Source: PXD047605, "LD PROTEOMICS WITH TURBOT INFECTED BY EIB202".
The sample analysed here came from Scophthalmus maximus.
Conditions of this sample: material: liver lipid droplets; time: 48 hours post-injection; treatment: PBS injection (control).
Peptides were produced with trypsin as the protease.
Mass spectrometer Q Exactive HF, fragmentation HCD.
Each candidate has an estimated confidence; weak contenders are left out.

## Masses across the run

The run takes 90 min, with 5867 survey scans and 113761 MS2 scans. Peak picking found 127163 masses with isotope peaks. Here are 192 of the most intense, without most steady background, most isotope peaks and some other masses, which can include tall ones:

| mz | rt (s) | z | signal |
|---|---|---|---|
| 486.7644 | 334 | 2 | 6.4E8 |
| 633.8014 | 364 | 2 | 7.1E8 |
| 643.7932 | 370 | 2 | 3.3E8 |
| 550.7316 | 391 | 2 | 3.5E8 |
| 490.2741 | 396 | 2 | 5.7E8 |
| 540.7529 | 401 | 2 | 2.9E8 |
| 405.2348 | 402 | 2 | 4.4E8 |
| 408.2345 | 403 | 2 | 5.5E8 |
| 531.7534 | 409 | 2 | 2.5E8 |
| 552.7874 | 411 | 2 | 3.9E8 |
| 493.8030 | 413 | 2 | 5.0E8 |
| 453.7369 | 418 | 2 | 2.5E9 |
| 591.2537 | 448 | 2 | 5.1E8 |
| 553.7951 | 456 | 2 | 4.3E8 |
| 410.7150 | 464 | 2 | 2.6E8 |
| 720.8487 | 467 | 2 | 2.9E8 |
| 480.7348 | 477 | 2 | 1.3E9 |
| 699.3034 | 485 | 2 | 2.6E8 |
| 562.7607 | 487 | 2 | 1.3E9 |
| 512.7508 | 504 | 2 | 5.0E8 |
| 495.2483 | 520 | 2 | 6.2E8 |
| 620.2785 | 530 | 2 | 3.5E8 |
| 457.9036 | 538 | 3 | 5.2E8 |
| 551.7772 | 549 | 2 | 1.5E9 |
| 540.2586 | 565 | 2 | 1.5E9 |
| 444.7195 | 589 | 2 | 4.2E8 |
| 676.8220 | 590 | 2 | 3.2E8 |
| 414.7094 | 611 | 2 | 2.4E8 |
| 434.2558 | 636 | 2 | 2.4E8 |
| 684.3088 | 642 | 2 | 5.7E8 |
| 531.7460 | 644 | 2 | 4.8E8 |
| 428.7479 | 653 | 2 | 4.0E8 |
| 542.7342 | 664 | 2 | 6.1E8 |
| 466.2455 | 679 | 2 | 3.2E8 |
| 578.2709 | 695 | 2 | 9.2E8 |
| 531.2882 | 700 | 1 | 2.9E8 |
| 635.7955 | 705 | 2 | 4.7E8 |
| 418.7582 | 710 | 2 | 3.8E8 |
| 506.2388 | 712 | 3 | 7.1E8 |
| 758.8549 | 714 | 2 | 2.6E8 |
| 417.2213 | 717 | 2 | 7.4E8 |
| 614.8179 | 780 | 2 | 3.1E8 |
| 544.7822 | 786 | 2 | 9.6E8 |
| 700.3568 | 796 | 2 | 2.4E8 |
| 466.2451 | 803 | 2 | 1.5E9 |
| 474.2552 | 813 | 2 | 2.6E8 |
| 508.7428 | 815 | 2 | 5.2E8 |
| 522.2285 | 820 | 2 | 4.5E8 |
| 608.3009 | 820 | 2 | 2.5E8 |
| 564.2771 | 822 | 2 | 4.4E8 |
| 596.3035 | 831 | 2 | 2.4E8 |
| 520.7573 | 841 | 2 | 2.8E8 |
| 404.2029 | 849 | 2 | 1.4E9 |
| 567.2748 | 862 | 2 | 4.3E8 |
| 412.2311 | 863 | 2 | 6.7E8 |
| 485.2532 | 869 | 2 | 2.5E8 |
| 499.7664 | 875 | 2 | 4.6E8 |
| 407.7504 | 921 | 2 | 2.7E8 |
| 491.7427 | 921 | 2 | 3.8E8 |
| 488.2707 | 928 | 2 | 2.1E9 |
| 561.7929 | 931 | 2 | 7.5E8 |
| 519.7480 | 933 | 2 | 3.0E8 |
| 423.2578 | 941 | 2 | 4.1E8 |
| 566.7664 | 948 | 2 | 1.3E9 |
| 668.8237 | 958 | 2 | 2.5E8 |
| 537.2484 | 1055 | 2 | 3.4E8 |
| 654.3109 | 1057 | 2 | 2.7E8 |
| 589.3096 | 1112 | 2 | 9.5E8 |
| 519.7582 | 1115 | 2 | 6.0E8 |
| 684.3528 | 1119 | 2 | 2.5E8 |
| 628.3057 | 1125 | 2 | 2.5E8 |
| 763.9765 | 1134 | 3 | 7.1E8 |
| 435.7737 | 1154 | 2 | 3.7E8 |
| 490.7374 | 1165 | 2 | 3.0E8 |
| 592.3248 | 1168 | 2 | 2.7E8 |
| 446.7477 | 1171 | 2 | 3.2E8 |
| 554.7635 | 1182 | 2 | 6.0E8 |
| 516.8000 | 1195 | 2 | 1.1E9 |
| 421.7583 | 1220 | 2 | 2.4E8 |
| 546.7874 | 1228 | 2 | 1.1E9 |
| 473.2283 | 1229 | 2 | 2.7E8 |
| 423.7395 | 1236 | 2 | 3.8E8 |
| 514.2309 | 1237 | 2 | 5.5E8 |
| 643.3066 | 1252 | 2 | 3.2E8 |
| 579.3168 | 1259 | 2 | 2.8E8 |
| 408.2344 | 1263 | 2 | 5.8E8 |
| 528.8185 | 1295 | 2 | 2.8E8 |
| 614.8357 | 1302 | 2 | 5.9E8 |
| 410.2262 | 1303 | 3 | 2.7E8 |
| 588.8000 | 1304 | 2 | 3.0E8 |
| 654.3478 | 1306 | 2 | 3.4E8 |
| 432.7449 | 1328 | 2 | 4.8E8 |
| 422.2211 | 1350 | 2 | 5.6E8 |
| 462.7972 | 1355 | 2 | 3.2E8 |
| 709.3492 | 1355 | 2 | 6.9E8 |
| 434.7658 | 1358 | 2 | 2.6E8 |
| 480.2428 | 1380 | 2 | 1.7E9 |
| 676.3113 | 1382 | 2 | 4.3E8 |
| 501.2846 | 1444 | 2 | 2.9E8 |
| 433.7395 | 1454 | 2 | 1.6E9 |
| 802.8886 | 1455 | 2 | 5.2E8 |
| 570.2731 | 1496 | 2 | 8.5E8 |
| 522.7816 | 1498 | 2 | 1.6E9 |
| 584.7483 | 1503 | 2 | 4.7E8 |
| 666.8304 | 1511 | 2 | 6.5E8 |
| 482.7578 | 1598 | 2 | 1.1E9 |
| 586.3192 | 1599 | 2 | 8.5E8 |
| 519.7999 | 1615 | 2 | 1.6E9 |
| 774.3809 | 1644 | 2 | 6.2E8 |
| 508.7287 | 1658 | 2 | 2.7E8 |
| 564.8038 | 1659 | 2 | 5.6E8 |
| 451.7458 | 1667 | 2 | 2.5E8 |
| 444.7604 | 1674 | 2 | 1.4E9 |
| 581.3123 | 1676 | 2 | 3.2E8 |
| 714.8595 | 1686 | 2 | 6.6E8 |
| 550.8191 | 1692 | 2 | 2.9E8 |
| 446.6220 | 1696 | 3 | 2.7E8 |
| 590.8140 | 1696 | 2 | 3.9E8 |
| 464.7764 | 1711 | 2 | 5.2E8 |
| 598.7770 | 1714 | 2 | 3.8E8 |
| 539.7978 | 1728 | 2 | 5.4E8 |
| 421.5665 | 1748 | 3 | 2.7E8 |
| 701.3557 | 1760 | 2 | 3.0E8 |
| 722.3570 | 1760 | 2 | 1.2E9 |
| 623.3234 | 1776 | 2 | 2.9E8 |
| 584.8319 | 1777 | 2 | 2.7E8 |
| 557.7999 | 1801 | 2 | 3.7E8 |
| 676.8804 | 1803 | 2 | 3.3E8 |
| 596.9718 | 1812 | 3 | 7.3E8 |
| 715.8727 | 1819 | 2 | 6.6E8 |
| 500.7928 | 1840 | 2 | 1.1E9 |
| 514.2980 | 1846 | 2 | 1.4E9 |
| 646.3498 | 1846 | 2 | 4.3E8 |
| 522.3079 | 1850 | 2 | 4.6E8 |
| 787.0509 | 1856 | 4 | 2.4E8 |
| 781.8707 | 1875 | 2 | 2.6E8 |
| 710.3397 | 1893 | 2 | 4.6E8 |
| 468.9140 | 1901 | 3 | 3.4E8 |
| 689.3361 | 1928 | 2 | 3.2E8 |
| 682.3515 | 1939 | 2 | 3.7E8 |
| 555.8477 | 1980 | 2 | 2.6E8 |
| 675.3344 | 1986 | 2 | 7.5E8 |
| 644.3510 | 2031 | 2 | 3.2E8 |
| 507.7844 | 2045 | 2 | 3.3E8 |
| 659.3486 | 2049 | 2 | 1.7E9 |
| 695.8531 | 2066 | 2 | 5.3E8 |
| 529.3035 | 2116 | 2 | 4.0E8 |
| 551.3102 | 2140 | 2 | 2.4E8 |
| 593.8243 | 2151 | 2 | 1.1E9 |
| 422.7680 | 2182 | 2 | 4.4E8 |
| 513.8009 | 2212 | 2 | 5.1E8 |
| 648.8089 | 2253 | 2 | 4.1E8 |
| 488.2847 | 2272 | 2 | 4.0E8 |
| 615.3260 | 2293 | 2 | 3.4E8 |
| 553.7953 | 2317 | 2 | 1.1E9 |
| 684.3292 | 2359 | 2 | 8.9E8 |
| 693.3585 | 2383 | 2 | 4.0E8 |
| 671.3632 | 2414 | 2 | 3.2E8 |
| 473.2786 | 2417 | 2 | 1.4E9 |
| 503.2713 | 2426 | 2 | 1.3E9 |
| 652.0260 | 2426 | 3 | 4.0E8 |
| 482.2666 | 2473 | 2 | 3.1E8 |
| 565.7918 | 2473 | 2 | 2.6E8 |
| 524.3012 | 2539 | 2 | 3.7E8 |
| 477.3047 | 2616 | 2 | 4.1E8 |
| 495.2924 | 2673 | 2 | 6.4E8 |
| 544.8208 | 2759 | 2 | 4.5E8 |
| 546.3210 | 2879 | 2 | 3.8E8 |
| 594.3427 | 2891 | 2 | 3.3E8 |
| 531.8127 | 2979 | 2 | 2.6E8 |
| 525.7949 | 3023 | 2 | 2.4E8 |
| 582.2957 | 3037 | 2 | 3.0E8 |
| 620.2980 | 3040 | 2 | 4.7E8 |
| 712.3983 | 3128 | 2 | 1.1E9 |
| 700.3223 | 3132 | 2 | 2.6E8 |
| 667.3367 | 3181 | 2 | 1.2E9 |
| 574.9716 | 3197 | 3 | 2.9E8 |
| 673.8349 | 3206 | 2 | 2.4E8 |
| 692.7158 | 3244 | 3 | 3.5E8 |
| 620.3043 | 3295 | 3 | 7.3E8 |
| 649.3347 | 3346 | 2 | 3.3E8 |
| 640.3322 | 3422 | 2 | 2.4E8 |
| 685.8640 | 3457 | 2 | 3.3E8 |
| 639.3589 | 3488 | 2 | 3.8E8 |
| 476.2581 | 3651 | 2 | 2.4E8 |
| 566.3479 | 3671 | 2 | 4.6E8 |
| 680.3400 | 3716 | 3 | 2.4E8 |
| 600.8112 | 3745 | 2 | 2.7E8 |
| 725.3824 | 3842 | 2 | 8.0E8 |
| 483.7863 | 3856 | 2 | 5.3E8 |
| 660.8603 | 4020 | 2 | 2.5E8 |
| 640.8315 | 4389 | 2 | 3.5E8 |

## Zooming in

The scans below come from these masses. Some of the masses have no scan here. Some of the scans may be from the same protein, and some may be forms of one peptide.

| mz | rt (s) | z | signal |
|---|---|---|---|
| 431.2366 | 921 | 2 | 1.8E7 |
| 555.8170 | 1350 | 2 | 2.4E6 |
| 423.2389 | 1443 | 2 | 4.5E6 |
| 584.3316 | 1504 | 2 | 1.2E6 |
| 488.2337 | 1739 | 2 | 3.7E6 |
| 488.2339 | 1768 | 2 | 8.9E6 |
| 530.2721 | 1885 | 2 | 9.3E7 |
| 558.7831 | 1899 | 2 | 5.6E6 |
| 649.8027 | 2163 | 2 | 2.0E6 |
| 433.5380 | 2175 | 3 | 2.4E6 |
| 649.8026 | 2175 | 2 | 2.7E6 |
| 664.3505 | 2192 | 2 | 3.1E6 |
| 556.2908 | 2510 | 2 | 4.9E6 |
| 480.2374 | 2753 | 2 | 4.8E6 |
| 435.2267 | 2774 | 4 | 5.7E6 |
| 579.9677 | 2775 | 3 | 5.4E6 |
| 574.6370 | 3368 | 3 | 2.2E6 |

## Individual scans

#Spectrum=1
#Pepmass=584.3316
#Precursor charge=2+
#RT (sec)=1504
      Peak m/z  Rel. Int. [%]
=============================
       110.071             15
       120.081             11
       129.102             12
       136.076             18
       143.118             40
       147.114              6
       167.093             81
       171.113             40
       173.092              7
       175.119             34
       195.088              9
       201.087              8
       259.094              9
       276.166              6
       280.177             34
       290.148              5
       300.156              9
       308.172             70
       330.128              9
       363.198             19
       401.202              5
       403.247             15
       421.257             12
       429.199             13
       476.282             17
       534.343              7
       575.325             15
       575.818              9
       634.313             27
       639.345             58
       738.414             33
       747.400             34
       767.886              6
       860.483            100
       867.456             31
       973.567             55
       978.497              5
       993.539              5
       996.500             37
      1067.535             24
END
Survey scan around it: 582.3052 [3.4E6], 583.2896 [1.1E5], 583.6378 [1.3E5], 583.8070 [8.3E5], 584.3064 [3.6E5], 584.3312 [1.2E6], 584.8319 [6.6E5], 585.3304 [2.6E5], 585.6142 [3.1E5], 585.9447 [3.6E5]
Matched peaks: 175.119: y1 +R; 290.148: y2 +D; 634.313: y6; 747.400: y7 +I; 860.483: y8 +L; 973.567: y9 +L; 308.172: b2 +H[+57.0215]L; 421.257: b3 +L; 534.343: b4 +I; 993.539: b9; 403.247: b3-18; 167.093: a1; 280.177: a2; 575.325: p-18^2; 575.818: p-17^2; 143.118: int IG-28; 171.113: int IG; 110.071: imm. H
Peptide: H[+57.0215]LLIGVTSDR [favoured, 75%]; alternatively [+57.0215]-HLLIGVTSDR [outside chance, 15%]
The doubt is over which residue is modified.
Protein: ATP synthase F(1) complex subunit gamma, mitochondrial (F2P81_018955, A0A6A4SDI9)

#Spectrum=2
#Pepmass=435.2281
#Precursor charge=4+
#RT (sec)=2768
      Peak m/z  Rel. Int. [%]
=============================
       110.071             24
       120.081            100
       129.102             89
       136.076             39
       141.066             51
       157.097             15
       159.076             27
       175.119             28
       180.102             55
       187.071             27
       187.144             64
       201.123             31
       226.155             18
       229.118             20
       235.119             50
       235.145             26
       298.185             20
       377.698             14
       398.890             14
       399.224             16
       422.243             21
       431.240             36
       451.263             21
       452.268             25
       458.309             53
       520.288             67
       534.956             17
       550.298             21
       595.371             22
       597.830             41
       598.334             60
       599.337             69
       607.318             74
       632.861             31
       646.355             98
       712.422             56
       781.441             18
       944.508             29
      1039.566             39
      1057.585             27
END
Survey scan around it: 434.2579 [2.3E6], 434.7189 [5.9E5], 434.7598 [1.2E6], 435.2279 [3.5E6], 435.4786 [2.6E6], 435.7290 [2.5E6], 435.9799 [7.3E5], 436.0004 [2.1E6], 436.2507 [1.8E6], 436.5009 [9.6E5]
Matched peaks: 175.119: y1 +R; 458.309: y4 +GLL; 595.371: y5 +H; 298.185: y5^2; 781.441: y6 +W; 944.508: y7 +Y; 1057.585: y8 +L; 597.830: y9^2 +H; 398.890: y9^3; 646.355: y10^2 +P; 431.240: y10^3; 187.071: b2 +AD; 159.076: a2; 110.071: imm. H; 136.076: imm. Y; 399.224: y9^3 13C; 598.334: y9^2 13C
Peptide: ADLM[+15.9949]PHLYWHGLLR [secure, 99%]
Protein: Sulfide:quinone oxidoreductase, mitochondrial (sqor, A0A8D3AGT1)

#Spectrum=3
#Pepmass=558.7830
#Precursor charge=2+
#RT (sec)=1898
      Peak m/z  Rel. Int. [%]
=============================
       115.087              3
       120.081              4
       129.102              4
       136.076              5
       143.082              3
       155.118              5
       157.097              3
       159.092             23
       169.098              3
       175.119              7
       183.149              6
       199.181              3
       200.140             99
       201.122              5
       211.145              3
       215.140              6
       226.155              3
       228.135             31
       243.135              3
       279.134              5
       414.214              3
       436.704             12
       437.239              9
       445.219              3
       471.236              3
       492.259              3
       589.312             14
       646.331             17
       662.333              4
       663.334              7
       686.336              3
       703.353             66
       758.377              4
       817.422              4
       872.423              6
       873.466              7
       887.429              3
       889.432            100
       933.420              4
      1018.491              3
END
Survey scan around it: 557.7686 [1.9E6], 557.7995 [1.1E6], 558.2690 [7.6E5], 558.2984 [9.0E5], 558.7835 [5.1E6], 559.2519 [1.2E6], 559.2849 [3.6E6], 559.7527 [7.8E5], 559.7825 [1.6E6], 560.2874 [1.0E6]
Matched peaks: 175.119: y1 +R; 492.259: y4 +GPY; 589.312: y5 +P; 646.331: y6 +G; 703.353: y7 +G; 889.432: y8 +W; 445.219: y8^2; 228.135: b2 +[+57.0215]-GL; 414.214: b3 +W; 471.236: b4 +G; 436.704: y8-17^2; 200.140: a2; 136.076: imm. Y; 159.092: imm. W
Peptide: [+57.0215]-GLWGGPGPYR [favoured, 65%]
Protein: Sulfide:quinone oxidoreductase, mitochondrial (sqor, A0A8D3AGT1), if the peptide is right

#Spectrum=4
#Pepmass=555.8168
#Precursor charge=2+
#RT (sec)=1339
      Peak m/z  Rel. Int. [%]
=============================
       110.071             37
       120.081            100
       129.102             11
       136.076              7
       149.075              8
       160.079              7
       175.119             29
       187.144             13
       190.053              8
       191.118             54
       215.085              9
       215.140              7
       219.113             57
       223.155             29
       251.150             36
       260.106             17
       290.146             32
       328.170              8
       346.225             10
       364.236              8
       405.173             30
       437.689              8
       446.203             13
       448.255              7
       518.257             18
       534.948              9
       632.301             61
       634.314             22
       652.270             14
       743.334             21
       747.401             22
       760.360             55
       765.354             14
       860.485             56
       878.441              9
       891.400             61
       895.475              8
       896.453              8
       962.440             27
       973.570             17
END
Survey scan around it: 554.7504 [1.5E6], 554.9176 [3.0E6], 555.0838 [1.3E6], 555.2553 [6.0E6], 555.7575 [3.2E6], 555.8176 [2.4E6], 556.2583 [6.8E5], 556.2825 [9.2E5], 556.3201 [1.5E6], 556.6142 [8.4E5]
Matched peaks: 175.119: y1 +R; 290.146: y2 +D; 634.314: y6; 747.401: y7 +I; 860.485: y8 +L; 973.570: y9 +L; 251.150: b2 +HL; 364.236: b3 +L; 346.225: b3-18; 223.155: a2; 110.071: imm. H
Peptide: HLLIGVTSDR [secure, 99%]
Protein: ATP synthase F(1) complex subunit gamma, mitochondrial (F2P81_018955, A0A6A4SDI9)

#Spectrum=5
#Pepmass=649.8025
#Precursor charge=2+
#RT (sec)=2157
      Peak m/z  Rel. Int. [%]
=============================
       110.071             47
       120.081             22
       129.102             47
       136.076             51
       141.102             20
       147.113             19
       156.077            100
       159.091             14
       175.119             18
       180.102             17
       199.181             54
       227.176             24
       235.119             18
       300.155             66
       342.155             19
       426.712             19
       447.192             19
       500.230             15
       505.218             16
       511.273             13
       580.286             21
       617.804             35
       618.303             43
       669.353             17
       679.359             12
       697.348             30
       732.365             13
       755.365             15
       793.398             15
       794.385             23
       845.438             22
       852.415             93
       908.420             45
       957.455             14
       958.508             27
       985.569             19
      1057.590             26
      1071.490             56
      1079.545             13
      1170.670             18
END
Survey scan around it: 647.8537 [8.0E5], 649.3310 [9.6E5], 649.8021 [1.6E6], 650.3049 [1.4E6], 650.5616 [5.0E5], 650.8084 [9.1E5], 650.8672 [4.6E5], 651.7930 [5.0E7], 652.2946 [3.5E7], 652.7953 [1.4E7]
Against scan 2, this peptide measures about 439.29 Da lighter. Shifted by that mass, divided by the ion's charge: that scan's y5 to 156.077 (y1 here), y6 to 342.155 (y2 here), y7 to 505.218 (y3 here), y8 to 618.303 (y4 here), y10^2 to 426.712 (y6^2 here).
Matched peaks: 156.077: y1 +H; 342.155: y2 +W; 505.218: y3 +Y; 618.303: y4 +L; 755.365: y5 +H; 852.415: y6 +P; 426.712: y6^2; 500.230: y7^2 +M[+15.9949]; 300.155: b3 +ADL; 447.192: b4 +M[+15.9949]; 794.385: b7 +PHL; 957.455: b8 +Y; 617.804: p-64^2; 235.119: int PH; 697.348: int PHLYW; 110.071: imm. H; 136.076: imm. Y; 159.091: imm. W
Peptide: ADLM[+15.9949]PHLYWH [secure, 99%]
Protein: Sulfide:quinone oxidoreductase, mitochondrial (sqor, A0A8D3AGT1)

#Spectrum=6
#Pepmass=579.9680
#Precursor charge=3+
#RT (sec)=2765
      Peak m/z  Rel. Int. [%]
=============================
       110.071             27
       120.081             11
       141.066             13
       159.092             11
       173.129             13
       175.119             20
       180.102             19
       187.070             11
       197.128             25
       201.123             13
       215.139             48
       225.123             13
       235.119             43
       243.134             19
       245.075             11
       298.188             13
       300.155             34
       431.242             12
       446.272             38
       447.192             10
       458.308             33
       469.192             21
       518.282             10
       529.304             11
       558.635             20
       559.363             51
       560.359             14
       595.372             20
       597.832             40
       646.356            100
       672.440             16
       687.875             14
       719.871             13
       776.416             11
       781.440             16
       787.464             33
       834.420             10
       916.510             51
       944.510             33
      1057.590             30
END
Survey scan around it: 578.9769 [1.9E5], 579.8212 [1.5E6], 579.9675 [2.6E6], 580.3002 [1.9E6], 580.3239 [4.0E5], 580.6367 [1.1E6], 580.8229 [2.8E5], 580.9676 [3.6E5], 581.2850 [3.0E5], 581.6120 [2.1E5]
The same neutral mass as scan 2, in a different charge state and at about the same time. Shared peaks include that scan's y4, y5, y5^2, y6, y7, y8, y9^2 and y10^2.
Matched peaks: 175.119: y1 +R; 458.308: y4 +GLL; 595.372: y5 +H; 298.188: y5^2; 781.440: y6 +W; 944.510: y7 +Y; 1057.590: y8 +L; 529.304: y8^2; 597.832: y9^2 +H; 646.356: y10^2 +P; 719.871: y11^2 +M[+15.9949]; 776.416: y12^2 +L; 187.070: b2 +AD; 300.155: b3 +L; 447.192: b4 +M[+15.9949]; 687.875: y11-64^2; 558.635: p-64^3; 235.119: int PH; 110.071: imm. H; 159.092: imm. W
Peptide: ADLM[+15.9949]PHLYWHGLLR [secure, 99%]
Protein: Sulfide:quinone oxidoreductase, mitochondrial (sqor, A0A8D3AGT1)

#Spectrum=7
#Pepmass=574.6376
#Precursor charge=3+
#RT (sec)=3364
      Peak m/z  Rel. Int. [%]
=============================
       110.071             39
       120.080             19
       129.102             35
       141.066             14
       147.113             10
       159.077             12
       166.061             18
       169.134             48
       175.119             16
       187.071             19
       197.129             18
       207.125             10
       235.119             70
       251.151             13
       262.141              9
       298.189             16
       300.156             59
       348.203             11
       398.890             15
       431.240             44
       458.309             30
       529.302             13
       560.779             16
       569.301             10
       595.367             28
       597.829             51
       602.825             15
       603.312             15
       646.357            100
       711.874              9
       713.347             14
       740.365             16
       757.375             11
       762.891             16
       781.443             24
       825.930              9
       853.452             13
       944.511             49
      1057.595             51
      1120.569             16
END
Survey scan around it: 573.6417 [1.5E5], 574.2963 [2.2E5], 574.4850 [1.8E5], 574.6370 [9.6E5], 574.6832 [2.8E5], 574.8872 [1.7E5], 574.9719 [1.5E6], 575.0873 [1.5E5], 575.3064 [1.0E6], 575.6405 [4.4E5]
Compared with scan 6, this peptide measures about 15.99 Da lighter. Shared peaks include that scan's y5, y5^2, y6, y7, y8, y8^2, y9^2 and y10^2. Shifted by that mass, divided by the ion's charge: that scan's y11^2 to 711.874.
Matched peaks: 175.119: y1 +R; 458.309: y4 +GLL; 595.367: y5 +H; 298.189: y5^2; 781.443: y6 +W; 944.511: y7 +Y; 1057.595: y8 +L; 529.302: y8^2; 597.829: y9^2 +H; 646.357: y10^2 +P; 711.874: y11^2 +M; 825.930: y13^2 +DL; 187.071: b2 +AD; 300.156: b3 +L; 159.077: a2; 207.125: int PH-28; 235.119: int PH; 251.151: int HL; 348.203: int PHL; 110.071: imm. H
Peptide: ADLMPHLYWHGLLR [secure, 99%]
Protein: Sulfide:quinone oxidoreductase, mitochondrial (sqor, A0A8D3AGT1)
Likely co-fragmented peptide: KQELEEILHDLEAR [z=3] - 603.312: y5; 740.365: y6; 757.375: b6; 853.452: y7

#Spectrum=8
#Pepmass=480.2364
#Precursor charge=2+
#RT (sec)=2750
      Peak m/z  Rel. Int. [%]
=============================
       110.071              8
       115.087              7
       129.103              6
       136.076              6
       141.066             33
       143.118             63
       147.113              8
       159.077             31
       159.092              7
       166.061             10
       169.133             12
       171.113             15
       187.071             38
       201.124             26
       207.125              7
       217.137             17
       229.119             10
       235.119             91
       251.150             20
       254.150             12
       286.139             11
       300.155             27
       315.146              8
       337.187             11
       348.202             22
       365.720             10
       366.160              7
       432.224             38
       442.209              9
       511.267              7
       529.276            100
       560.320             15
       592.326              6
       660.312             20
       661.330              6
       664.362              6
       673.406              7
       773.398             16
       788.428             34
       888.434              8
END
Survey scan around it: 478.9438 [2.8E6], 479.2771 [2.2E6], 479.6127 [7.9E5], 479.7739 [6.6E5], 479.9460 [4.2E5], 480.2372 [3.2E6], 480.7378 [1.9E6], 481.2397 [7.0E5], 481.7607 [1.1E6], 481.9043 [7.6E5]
Matched peaks: 432.224: y3 +HLY; 529.276: y4 +P; 660.312: y5 +M; 773.398: y6 +L; 888.434: y7 +D; 187.071: b2 +AD; 300.155: b3 +L; 511.267: y4-18; 159.077: a2; 348.202: int PHL; 366.160: int MPH; 110.071: imm. H; 136.076: imm. Y
Peptide: ADLMPHLY [secure, 99%]
Protein: Sulfide:quinone oxidoreductase, mitochondrial (sqor, A0A8D3AGT1)

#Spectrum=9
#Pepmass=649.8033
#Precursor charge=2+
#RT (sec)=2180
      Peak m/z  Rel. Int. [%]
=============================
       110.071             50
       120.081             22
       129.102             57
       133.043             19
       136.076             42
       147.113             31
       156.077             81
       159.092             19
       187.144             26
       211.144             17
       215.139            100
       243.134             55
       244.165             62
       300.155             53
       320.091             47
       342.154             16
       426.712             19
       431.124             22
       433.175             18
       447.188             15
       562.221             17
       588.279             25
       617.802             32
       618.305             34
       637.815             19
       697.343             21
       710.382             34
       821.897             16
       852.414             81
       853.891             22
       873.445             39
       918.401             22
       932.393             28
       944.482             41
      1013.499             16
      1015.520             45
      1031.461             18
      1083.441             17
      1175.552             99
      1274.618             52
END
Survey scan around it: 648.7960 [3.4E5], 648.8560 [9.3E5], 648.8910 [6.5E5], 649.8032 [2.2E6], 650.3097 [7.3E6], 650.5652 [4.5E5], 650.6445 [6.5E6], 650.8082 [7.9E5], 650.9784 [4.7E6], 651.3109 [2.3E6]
The same precursor as scan 5 and at about the same time. Shared peaks include that scan's b3, b4, y1, y2, y4, y6 and y6^2.
Matched peaks: 156.077: y1 +H; 342.154: y2 +W; 618.305: y4 +LY; 852.414: y6 +PH; 426.712: y6^2; 300.155: b3 +ADL; 447.188: b4 +M[+15.9949]; 617.802: p-64^2; 697.343: int PHLYW; 110.071: imm. H; 136.076: imm. Y; 159.092: imm. W
Peptide: ADLM[+15.9949]PHLYWH [secure, 99%]
Protein: Sulfide:quinone oxidoreductase, mitochondrial (sqor, A0A8D3AGT1)

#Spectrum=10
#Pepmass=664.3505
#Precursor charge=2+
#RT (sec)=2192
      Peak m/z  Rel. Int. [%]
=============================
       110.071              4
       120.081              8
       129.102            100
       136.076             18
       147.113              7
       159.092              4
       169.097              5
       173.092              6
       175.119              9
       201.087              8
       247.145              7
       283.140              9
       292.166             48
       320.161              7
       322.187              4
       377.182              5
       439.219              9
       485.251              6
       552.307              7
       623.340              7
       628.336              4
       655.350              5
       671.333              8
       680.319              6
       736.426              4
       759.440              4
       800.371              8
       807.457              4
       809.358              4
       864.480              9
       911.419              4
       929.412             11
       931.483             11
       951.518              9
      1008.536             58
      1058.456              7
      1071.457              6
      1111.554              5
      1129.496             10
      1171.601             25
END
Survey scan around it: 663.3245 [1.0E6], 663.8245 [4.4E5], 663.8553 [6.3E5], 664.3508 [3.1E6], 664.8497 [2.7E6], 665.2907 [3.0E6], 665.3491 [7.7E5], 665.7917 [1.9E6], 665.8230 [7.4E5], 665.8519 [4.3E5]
Matched peaks: 147.113: y1 +K; 439.219: y3 +YE; 552.307: y4 +L; 623.340: y5 +A; 736.426: y6 +L; 807.457: y7 +A; 864.480: y8 +G; 951.518: y9 +S; 1008.536: y10 +G; 1171.601: y11 +Y; 320.161: b2 +[+57.0215]-VY; 377.182: b3 +G; 129.102: a1; 292.166: a2; 655.350: p-18^2; 136.076: imm. Y
Peptide: [+57.0215]-VYGSGALALYEK [probable, 85%]
Protein: ATP synthase F(1) complex subunit gamma, mitochondrial (F2P81_018955, A0A6A4SDI9)

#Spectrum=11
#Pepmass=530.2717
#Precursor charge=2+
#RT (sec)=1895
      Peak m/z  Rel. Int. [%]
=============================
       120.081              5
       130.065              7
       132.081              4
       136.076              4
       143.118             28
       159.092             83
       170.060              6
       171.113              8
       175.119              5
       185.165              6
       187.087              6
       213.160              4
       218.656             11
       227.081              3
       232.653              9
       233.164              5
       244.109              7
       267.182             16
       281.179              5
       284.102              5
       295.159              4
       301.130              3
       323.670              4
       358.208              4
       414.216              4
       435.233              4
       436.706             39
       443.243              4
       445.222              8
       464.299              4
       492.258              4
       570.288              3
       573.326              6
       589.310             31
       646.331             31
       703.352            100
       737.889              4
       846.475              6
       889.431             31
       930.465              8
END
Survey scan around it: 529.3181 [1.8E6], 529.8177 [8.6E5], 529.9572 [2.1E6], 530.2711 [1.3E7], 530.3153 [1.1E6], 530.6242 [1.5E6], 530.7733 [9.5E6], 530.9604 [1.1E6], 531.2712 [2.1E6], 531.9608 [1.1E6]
Matched peaks: 175.119: y1 +R; 435.233: y3 +PY; 492.258: y4 +G; 589.310: y5 +P; 295.159: y5^2; 646.331: y6 +G; 323.670: y6^2; 703.352: y7 +G; 889.431: y8 +W; 445.222: y8^2; 171.113: b2 +GL; 414.216: b4 +WG; 436.706: y8-17^2; 143.118: a2; 244.109: int WG; 301.130: int WGG; 136.076: imm. Y; 159.092: imm. W
Peptide: GLWGGPGPYR [secure, 99%]
Protein: Sulfide:quinone oxidoreductase, mitochondrial (sqor, A0A8D3AGT1)

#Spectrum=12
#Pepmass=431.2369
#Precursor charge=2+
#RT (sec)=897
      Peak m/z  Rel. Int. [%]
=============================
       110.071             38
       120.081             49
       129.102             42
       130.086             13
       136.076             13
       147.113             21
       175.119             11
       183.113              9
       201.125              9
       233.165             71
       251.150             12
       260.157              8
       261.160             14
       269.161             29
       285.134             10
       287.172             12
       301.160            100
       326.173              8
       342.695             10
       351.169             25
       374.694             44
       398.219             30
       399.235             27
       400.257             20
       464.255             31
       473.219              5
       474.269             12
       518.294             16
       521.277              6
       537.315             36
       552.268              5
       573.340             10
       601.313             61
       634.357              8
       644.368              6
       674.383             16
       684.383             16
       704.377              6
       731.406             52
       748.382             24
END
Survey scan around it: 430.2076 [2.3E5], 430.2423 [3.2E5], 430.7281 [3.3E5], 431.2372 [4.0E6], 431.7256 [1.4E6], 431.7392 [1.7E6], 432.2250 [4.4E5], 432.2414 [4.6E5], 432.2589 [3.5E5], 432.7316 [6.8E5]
Matched peaks: 147.113: y1 +K; 351.169: y3 +GM[+15.9949]; 464.255: y4 +L; 601.313: y5 +H; 301.160: y5^2; 748.382: y6 +F; 374.694: y6^2; 261.160: b2 +LF; 398.219: b3 +H; 129.102: y1-18; 130.086: y1-17; 287.172: y3-64; 400.257: y4-64; 537.315: y5-64; 269.161: y5-64^2; 684.383: y6-64; 342.695: y6-64^2; 233.165: a2; 399.235: p-64^2; 251.150: int HL; 285.134: int FH; 110.071: imm. H; 120.081: imm. F
Peptide: LFHLGM[+15.9949]K [secure, 99%]
Protein: Sulfide:quinone oxidoreductase, mitochondrial (sqor, A0A8D3AGT1)

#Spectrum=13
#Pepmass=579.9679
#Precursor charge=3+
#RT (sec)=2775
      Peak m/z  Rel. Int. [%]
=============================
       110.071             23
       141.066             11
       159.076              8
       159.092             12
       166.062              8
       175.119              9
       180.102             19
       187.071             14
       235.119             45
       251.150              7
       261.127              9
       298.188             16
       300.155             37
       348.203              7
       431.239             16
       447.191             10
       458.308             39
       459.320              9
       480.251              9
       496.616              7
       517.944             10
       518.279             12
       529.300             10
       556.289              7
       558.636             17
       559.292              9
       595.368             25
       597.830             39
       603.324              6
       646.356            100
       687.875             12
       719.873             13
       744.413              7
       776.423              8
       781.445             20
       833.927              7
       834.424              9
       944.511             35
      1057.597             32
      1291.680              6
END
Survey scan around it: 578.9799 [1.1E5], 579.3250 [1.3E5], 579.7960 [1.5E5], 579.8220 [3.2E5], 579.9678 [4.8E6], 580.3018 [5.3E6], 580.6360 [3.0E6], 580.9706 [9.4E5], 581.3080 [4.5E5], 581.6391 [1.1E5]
Same precursor as scan 6 and at about the same time. Shared peaks include scan 6's y6, y7, y8, y8^2, y9^2, y10^2, y11^2 and y12^2.
Matched peaks: 175.119: y1 +R; 458.308: y4 +GLL; 595.368: y5 +H; 298.188: y5^2; 781.445: y6 +W; 944.511: y7 +Y; 1057.597: y8 +L; 529.300: y8^2; 597.830: y9^2 +H; 646.356: y10^2 +P; 719.873: y11^2 +M[+15.9949]; 480.251: y11^3; 776.423: y12^2 +L; 517.944: y12^3; 833.927: y13^2 +D; 556.289: y13^3; 187.071: b2 +AD; 300.155: b3 +L; 447.191: b4 +M[+15.9949]; 687.875: y11-64^2; 744.413: y12-64^2; 159.076: a2; 558.636: p-64^3; 235.119: int PH; 251.150: int HL; 261.127: int LM[+15.9949]; 348.203: int PHL; 110.071: imm. H; 159.092: imm. W; 518.279: y12^3 13C; 834.424: y13^2 13C
Peptide: ADLM[+15.9949]PHLYWHGLLR [secure, 99%]
Protein: Sulfide:quinone oxidoreductase, mitochondrial (sqor, A0A8D3AGT1)

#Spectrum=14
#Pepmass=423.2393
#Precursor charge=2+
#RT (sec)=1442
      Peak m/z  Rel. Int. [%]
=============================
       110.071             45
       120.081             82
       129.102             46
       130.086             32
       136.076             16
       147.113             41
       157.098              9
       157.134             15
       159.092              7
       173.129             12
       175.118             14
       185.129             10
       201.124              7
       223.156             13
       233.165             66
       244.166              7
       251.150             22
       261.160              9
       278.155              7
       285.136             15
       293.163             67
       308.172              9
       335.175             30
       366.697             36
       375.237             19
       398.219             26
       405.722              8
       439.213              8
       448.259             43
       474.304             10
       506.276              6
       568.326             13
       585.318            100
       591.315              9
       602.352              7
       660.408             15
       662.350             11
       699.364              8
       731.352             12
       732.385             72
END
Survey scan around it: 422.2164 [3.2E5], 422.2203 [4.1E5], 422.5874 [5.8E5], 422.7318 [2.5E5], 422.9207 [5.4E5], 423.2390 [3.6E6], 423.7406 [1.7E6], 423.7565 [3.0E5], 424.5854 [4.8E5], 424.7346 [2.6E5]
Compared with scan 12, the neutral mass is about 16.00 Da lighter. Shared peaks include that scan's b2, b3 and y1. Shifted by that mass, divided by the ion's charge: scan 12's y3 to 335.175, y4 to 448.259, y5 to 585.318, y5^2 to 293.163, y6 to 732.385.
Matched peaks: 147.113: y1 +K; 278.155: y2 +M; 335.175: y3 +G; 448.259: y4 +L; 585.318: y5 +H; 293.163: y5^2; 732.385: y6 +F; 366.697: y6^2; 261.160: b2 +LF; 398.219: b3 +H; 568.326: b5 +LG; 699.364: b6 +M; 129.102: y1-18; 130.086: y1-17; 233.165: a2; 223.156: int HL-28; 251.150: int HL; 285.136: int FH; 308.172: int HLG; 439.213: int HLGM; 110.071: imm. H; 120.081: imm. F
Peptide: LFHLGMK [secure, 99%]
Protein: Sulfide:quinone oxidoreductase, mitochondrial (sqor, A0A8D3AGT1)

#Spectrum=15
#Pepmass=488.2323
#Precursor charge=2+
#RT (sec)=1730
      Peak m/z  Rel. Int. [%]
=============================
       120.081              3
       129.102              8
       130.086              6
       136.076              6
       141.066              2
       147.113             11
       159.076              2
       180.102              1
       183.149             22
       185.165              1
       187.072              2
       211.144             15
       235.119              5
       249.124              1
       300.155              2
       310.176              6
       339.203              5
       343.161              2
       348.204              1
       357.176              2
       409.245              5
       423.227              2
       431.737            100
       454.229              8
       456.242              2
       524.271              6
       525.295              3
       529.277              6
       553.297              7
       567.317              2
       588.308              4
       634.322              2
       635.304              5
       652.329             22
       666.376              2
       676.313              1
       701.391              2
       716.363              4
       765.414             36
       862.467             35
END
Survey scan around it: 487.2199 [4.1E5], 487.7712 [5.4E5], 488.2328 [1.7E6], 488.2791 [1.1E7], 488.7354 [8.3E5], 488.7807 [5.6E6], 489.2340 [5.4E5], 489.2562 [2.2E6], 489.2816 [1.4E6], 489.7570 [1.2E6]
Matched peaks: 529.277: y4; 676.313: y5 +M[+15.9949]; 187.072: b2 +AD; 300.155: b3 +L; 159.076: a2; 136.076: imm. Y
Peptide: ADLM[+15.9949]PHLY [uncertain, 45%]
Protein: Sulfide:quinone oxidoreductase, mitochondrial (sqor, A0A8D3AGT1), if the peptide is right

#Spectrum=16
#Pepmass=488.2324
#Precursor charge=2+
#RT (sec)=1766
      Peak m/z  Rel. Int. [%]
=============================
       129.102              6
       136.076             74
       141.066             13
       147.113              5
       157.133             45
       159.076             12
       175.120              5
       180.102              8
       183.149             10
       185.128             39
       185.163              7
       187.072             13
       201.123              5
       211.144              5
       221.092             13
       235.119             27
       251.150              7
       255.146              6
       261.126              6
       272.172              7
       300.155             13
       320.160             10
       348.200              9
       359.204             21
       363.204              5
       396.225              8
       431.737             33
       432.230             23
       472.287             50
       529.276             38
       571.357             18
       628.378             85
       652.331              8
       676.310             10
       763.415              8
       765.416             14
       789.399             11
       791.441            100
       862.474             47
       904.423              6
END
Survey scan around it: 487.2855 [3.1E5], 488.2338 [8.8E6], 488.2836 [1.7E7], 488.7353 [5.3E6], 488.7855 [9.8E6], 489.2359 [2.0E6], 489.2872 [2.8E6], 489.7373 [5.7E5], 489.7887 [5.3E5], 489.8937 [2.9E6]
Compared with scan 8, the neutral mass is about 15.99 Da heavier. The peaks in common include that scan's b2, b3 and y4. Moved by the same mass: scan 8's y5 to 676.310, y6 to 789.399, y7 to 904.423.
Matched peaks: 529.276: y4; 676.310: y5 +M[+15.9949]; 789.399: y6 +L; 904.423: y7 +D; 187.072: b2 +AD; 300.155: b3 +L; 159.076: a2; 348.200: int PHL; 136.076: imm. Y
Peptide: ADLM[+15.9949]PHLY [probable, 85%]
Protein: Sulfide:quinone oxidoreductase, mitochondrial (sqor, A0A8D3AGT1)

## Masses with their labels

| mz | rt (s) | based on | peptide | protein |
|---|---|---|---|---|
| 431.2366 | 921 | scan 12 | LFHLGM[+15.9949]K | sqor |
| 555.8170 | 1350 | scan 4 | HLLIGVTSDR | ATP synthase F(1) complex subunit gamma, mitochondrial (A0A6A4SDI9) |
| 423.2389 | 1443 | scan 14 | LFHLGMK | sqor |
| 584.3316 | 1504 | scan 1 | H[+57.0215]LLIGVTSDR (site uncertain) | ATP synthase F(1) complex subunit gamma, mitochondrial (A0A6A4SDI9) |
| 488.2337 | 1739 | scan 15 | ADLM[+15.9949]PHLY (only a guess) | sqor, if the peptide is right |
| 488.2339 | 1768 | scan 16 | ADLM[+15.9949]PHLY | sqor |
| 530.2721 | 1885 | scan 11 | GLWGGPGPYR | sqor |
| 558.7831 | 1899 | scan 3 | [+57.0215]-GLWGGPGPYR (uncertain) | sqor, if the peptide is right |
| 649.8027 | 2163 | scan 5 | ADLM[+15.9949]PHLYWH | sqor |
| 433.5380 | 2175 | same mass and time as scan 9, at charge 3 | ADLM[+15.9949]PHLYWH | sqor |
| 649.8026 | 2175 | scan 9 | ADLM[+15.9949]PHLYWH | sqor |
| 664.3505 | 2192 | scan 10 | [+57.0215]-VYGSGALALYEK | ATP synthase F(1) complex subunit gamma, mitochondrial (A0A6A4SDI9) |
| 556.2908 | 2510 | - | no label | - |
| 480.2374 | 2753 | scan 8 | ADLMPHLY | sqor |
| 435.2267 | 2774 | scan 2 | ADLM[+15.9949]PHLYWHGLLR | sqor |
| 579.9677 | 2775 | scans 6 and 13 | ADLM[+15.9949]PHLYWHGLLR | sqor |
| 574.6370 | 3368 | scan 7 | ADLMPHLYWHGLLR | sqor |

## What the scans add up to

- Scans 1, 4 and 10: 2 peptides of ATP synthase F(1) complex subunit gamma, mitochondrial (F2P81_018955, A0A6A4SDI9). These scans cover residues 63-74 and 87-96 of its 388 residues.
- Scans 2, 5, 6, 7, 8, 9, 11, 12, 13, 14 and 16: 5 peptides of Sulfide:quinone oxidoreductase, mitochondrial (sqor, A0A8D3AGT1). These scans cover residues 417-440 and 442-448 of its 448 residues. Scans 3 and 15 may belong here too.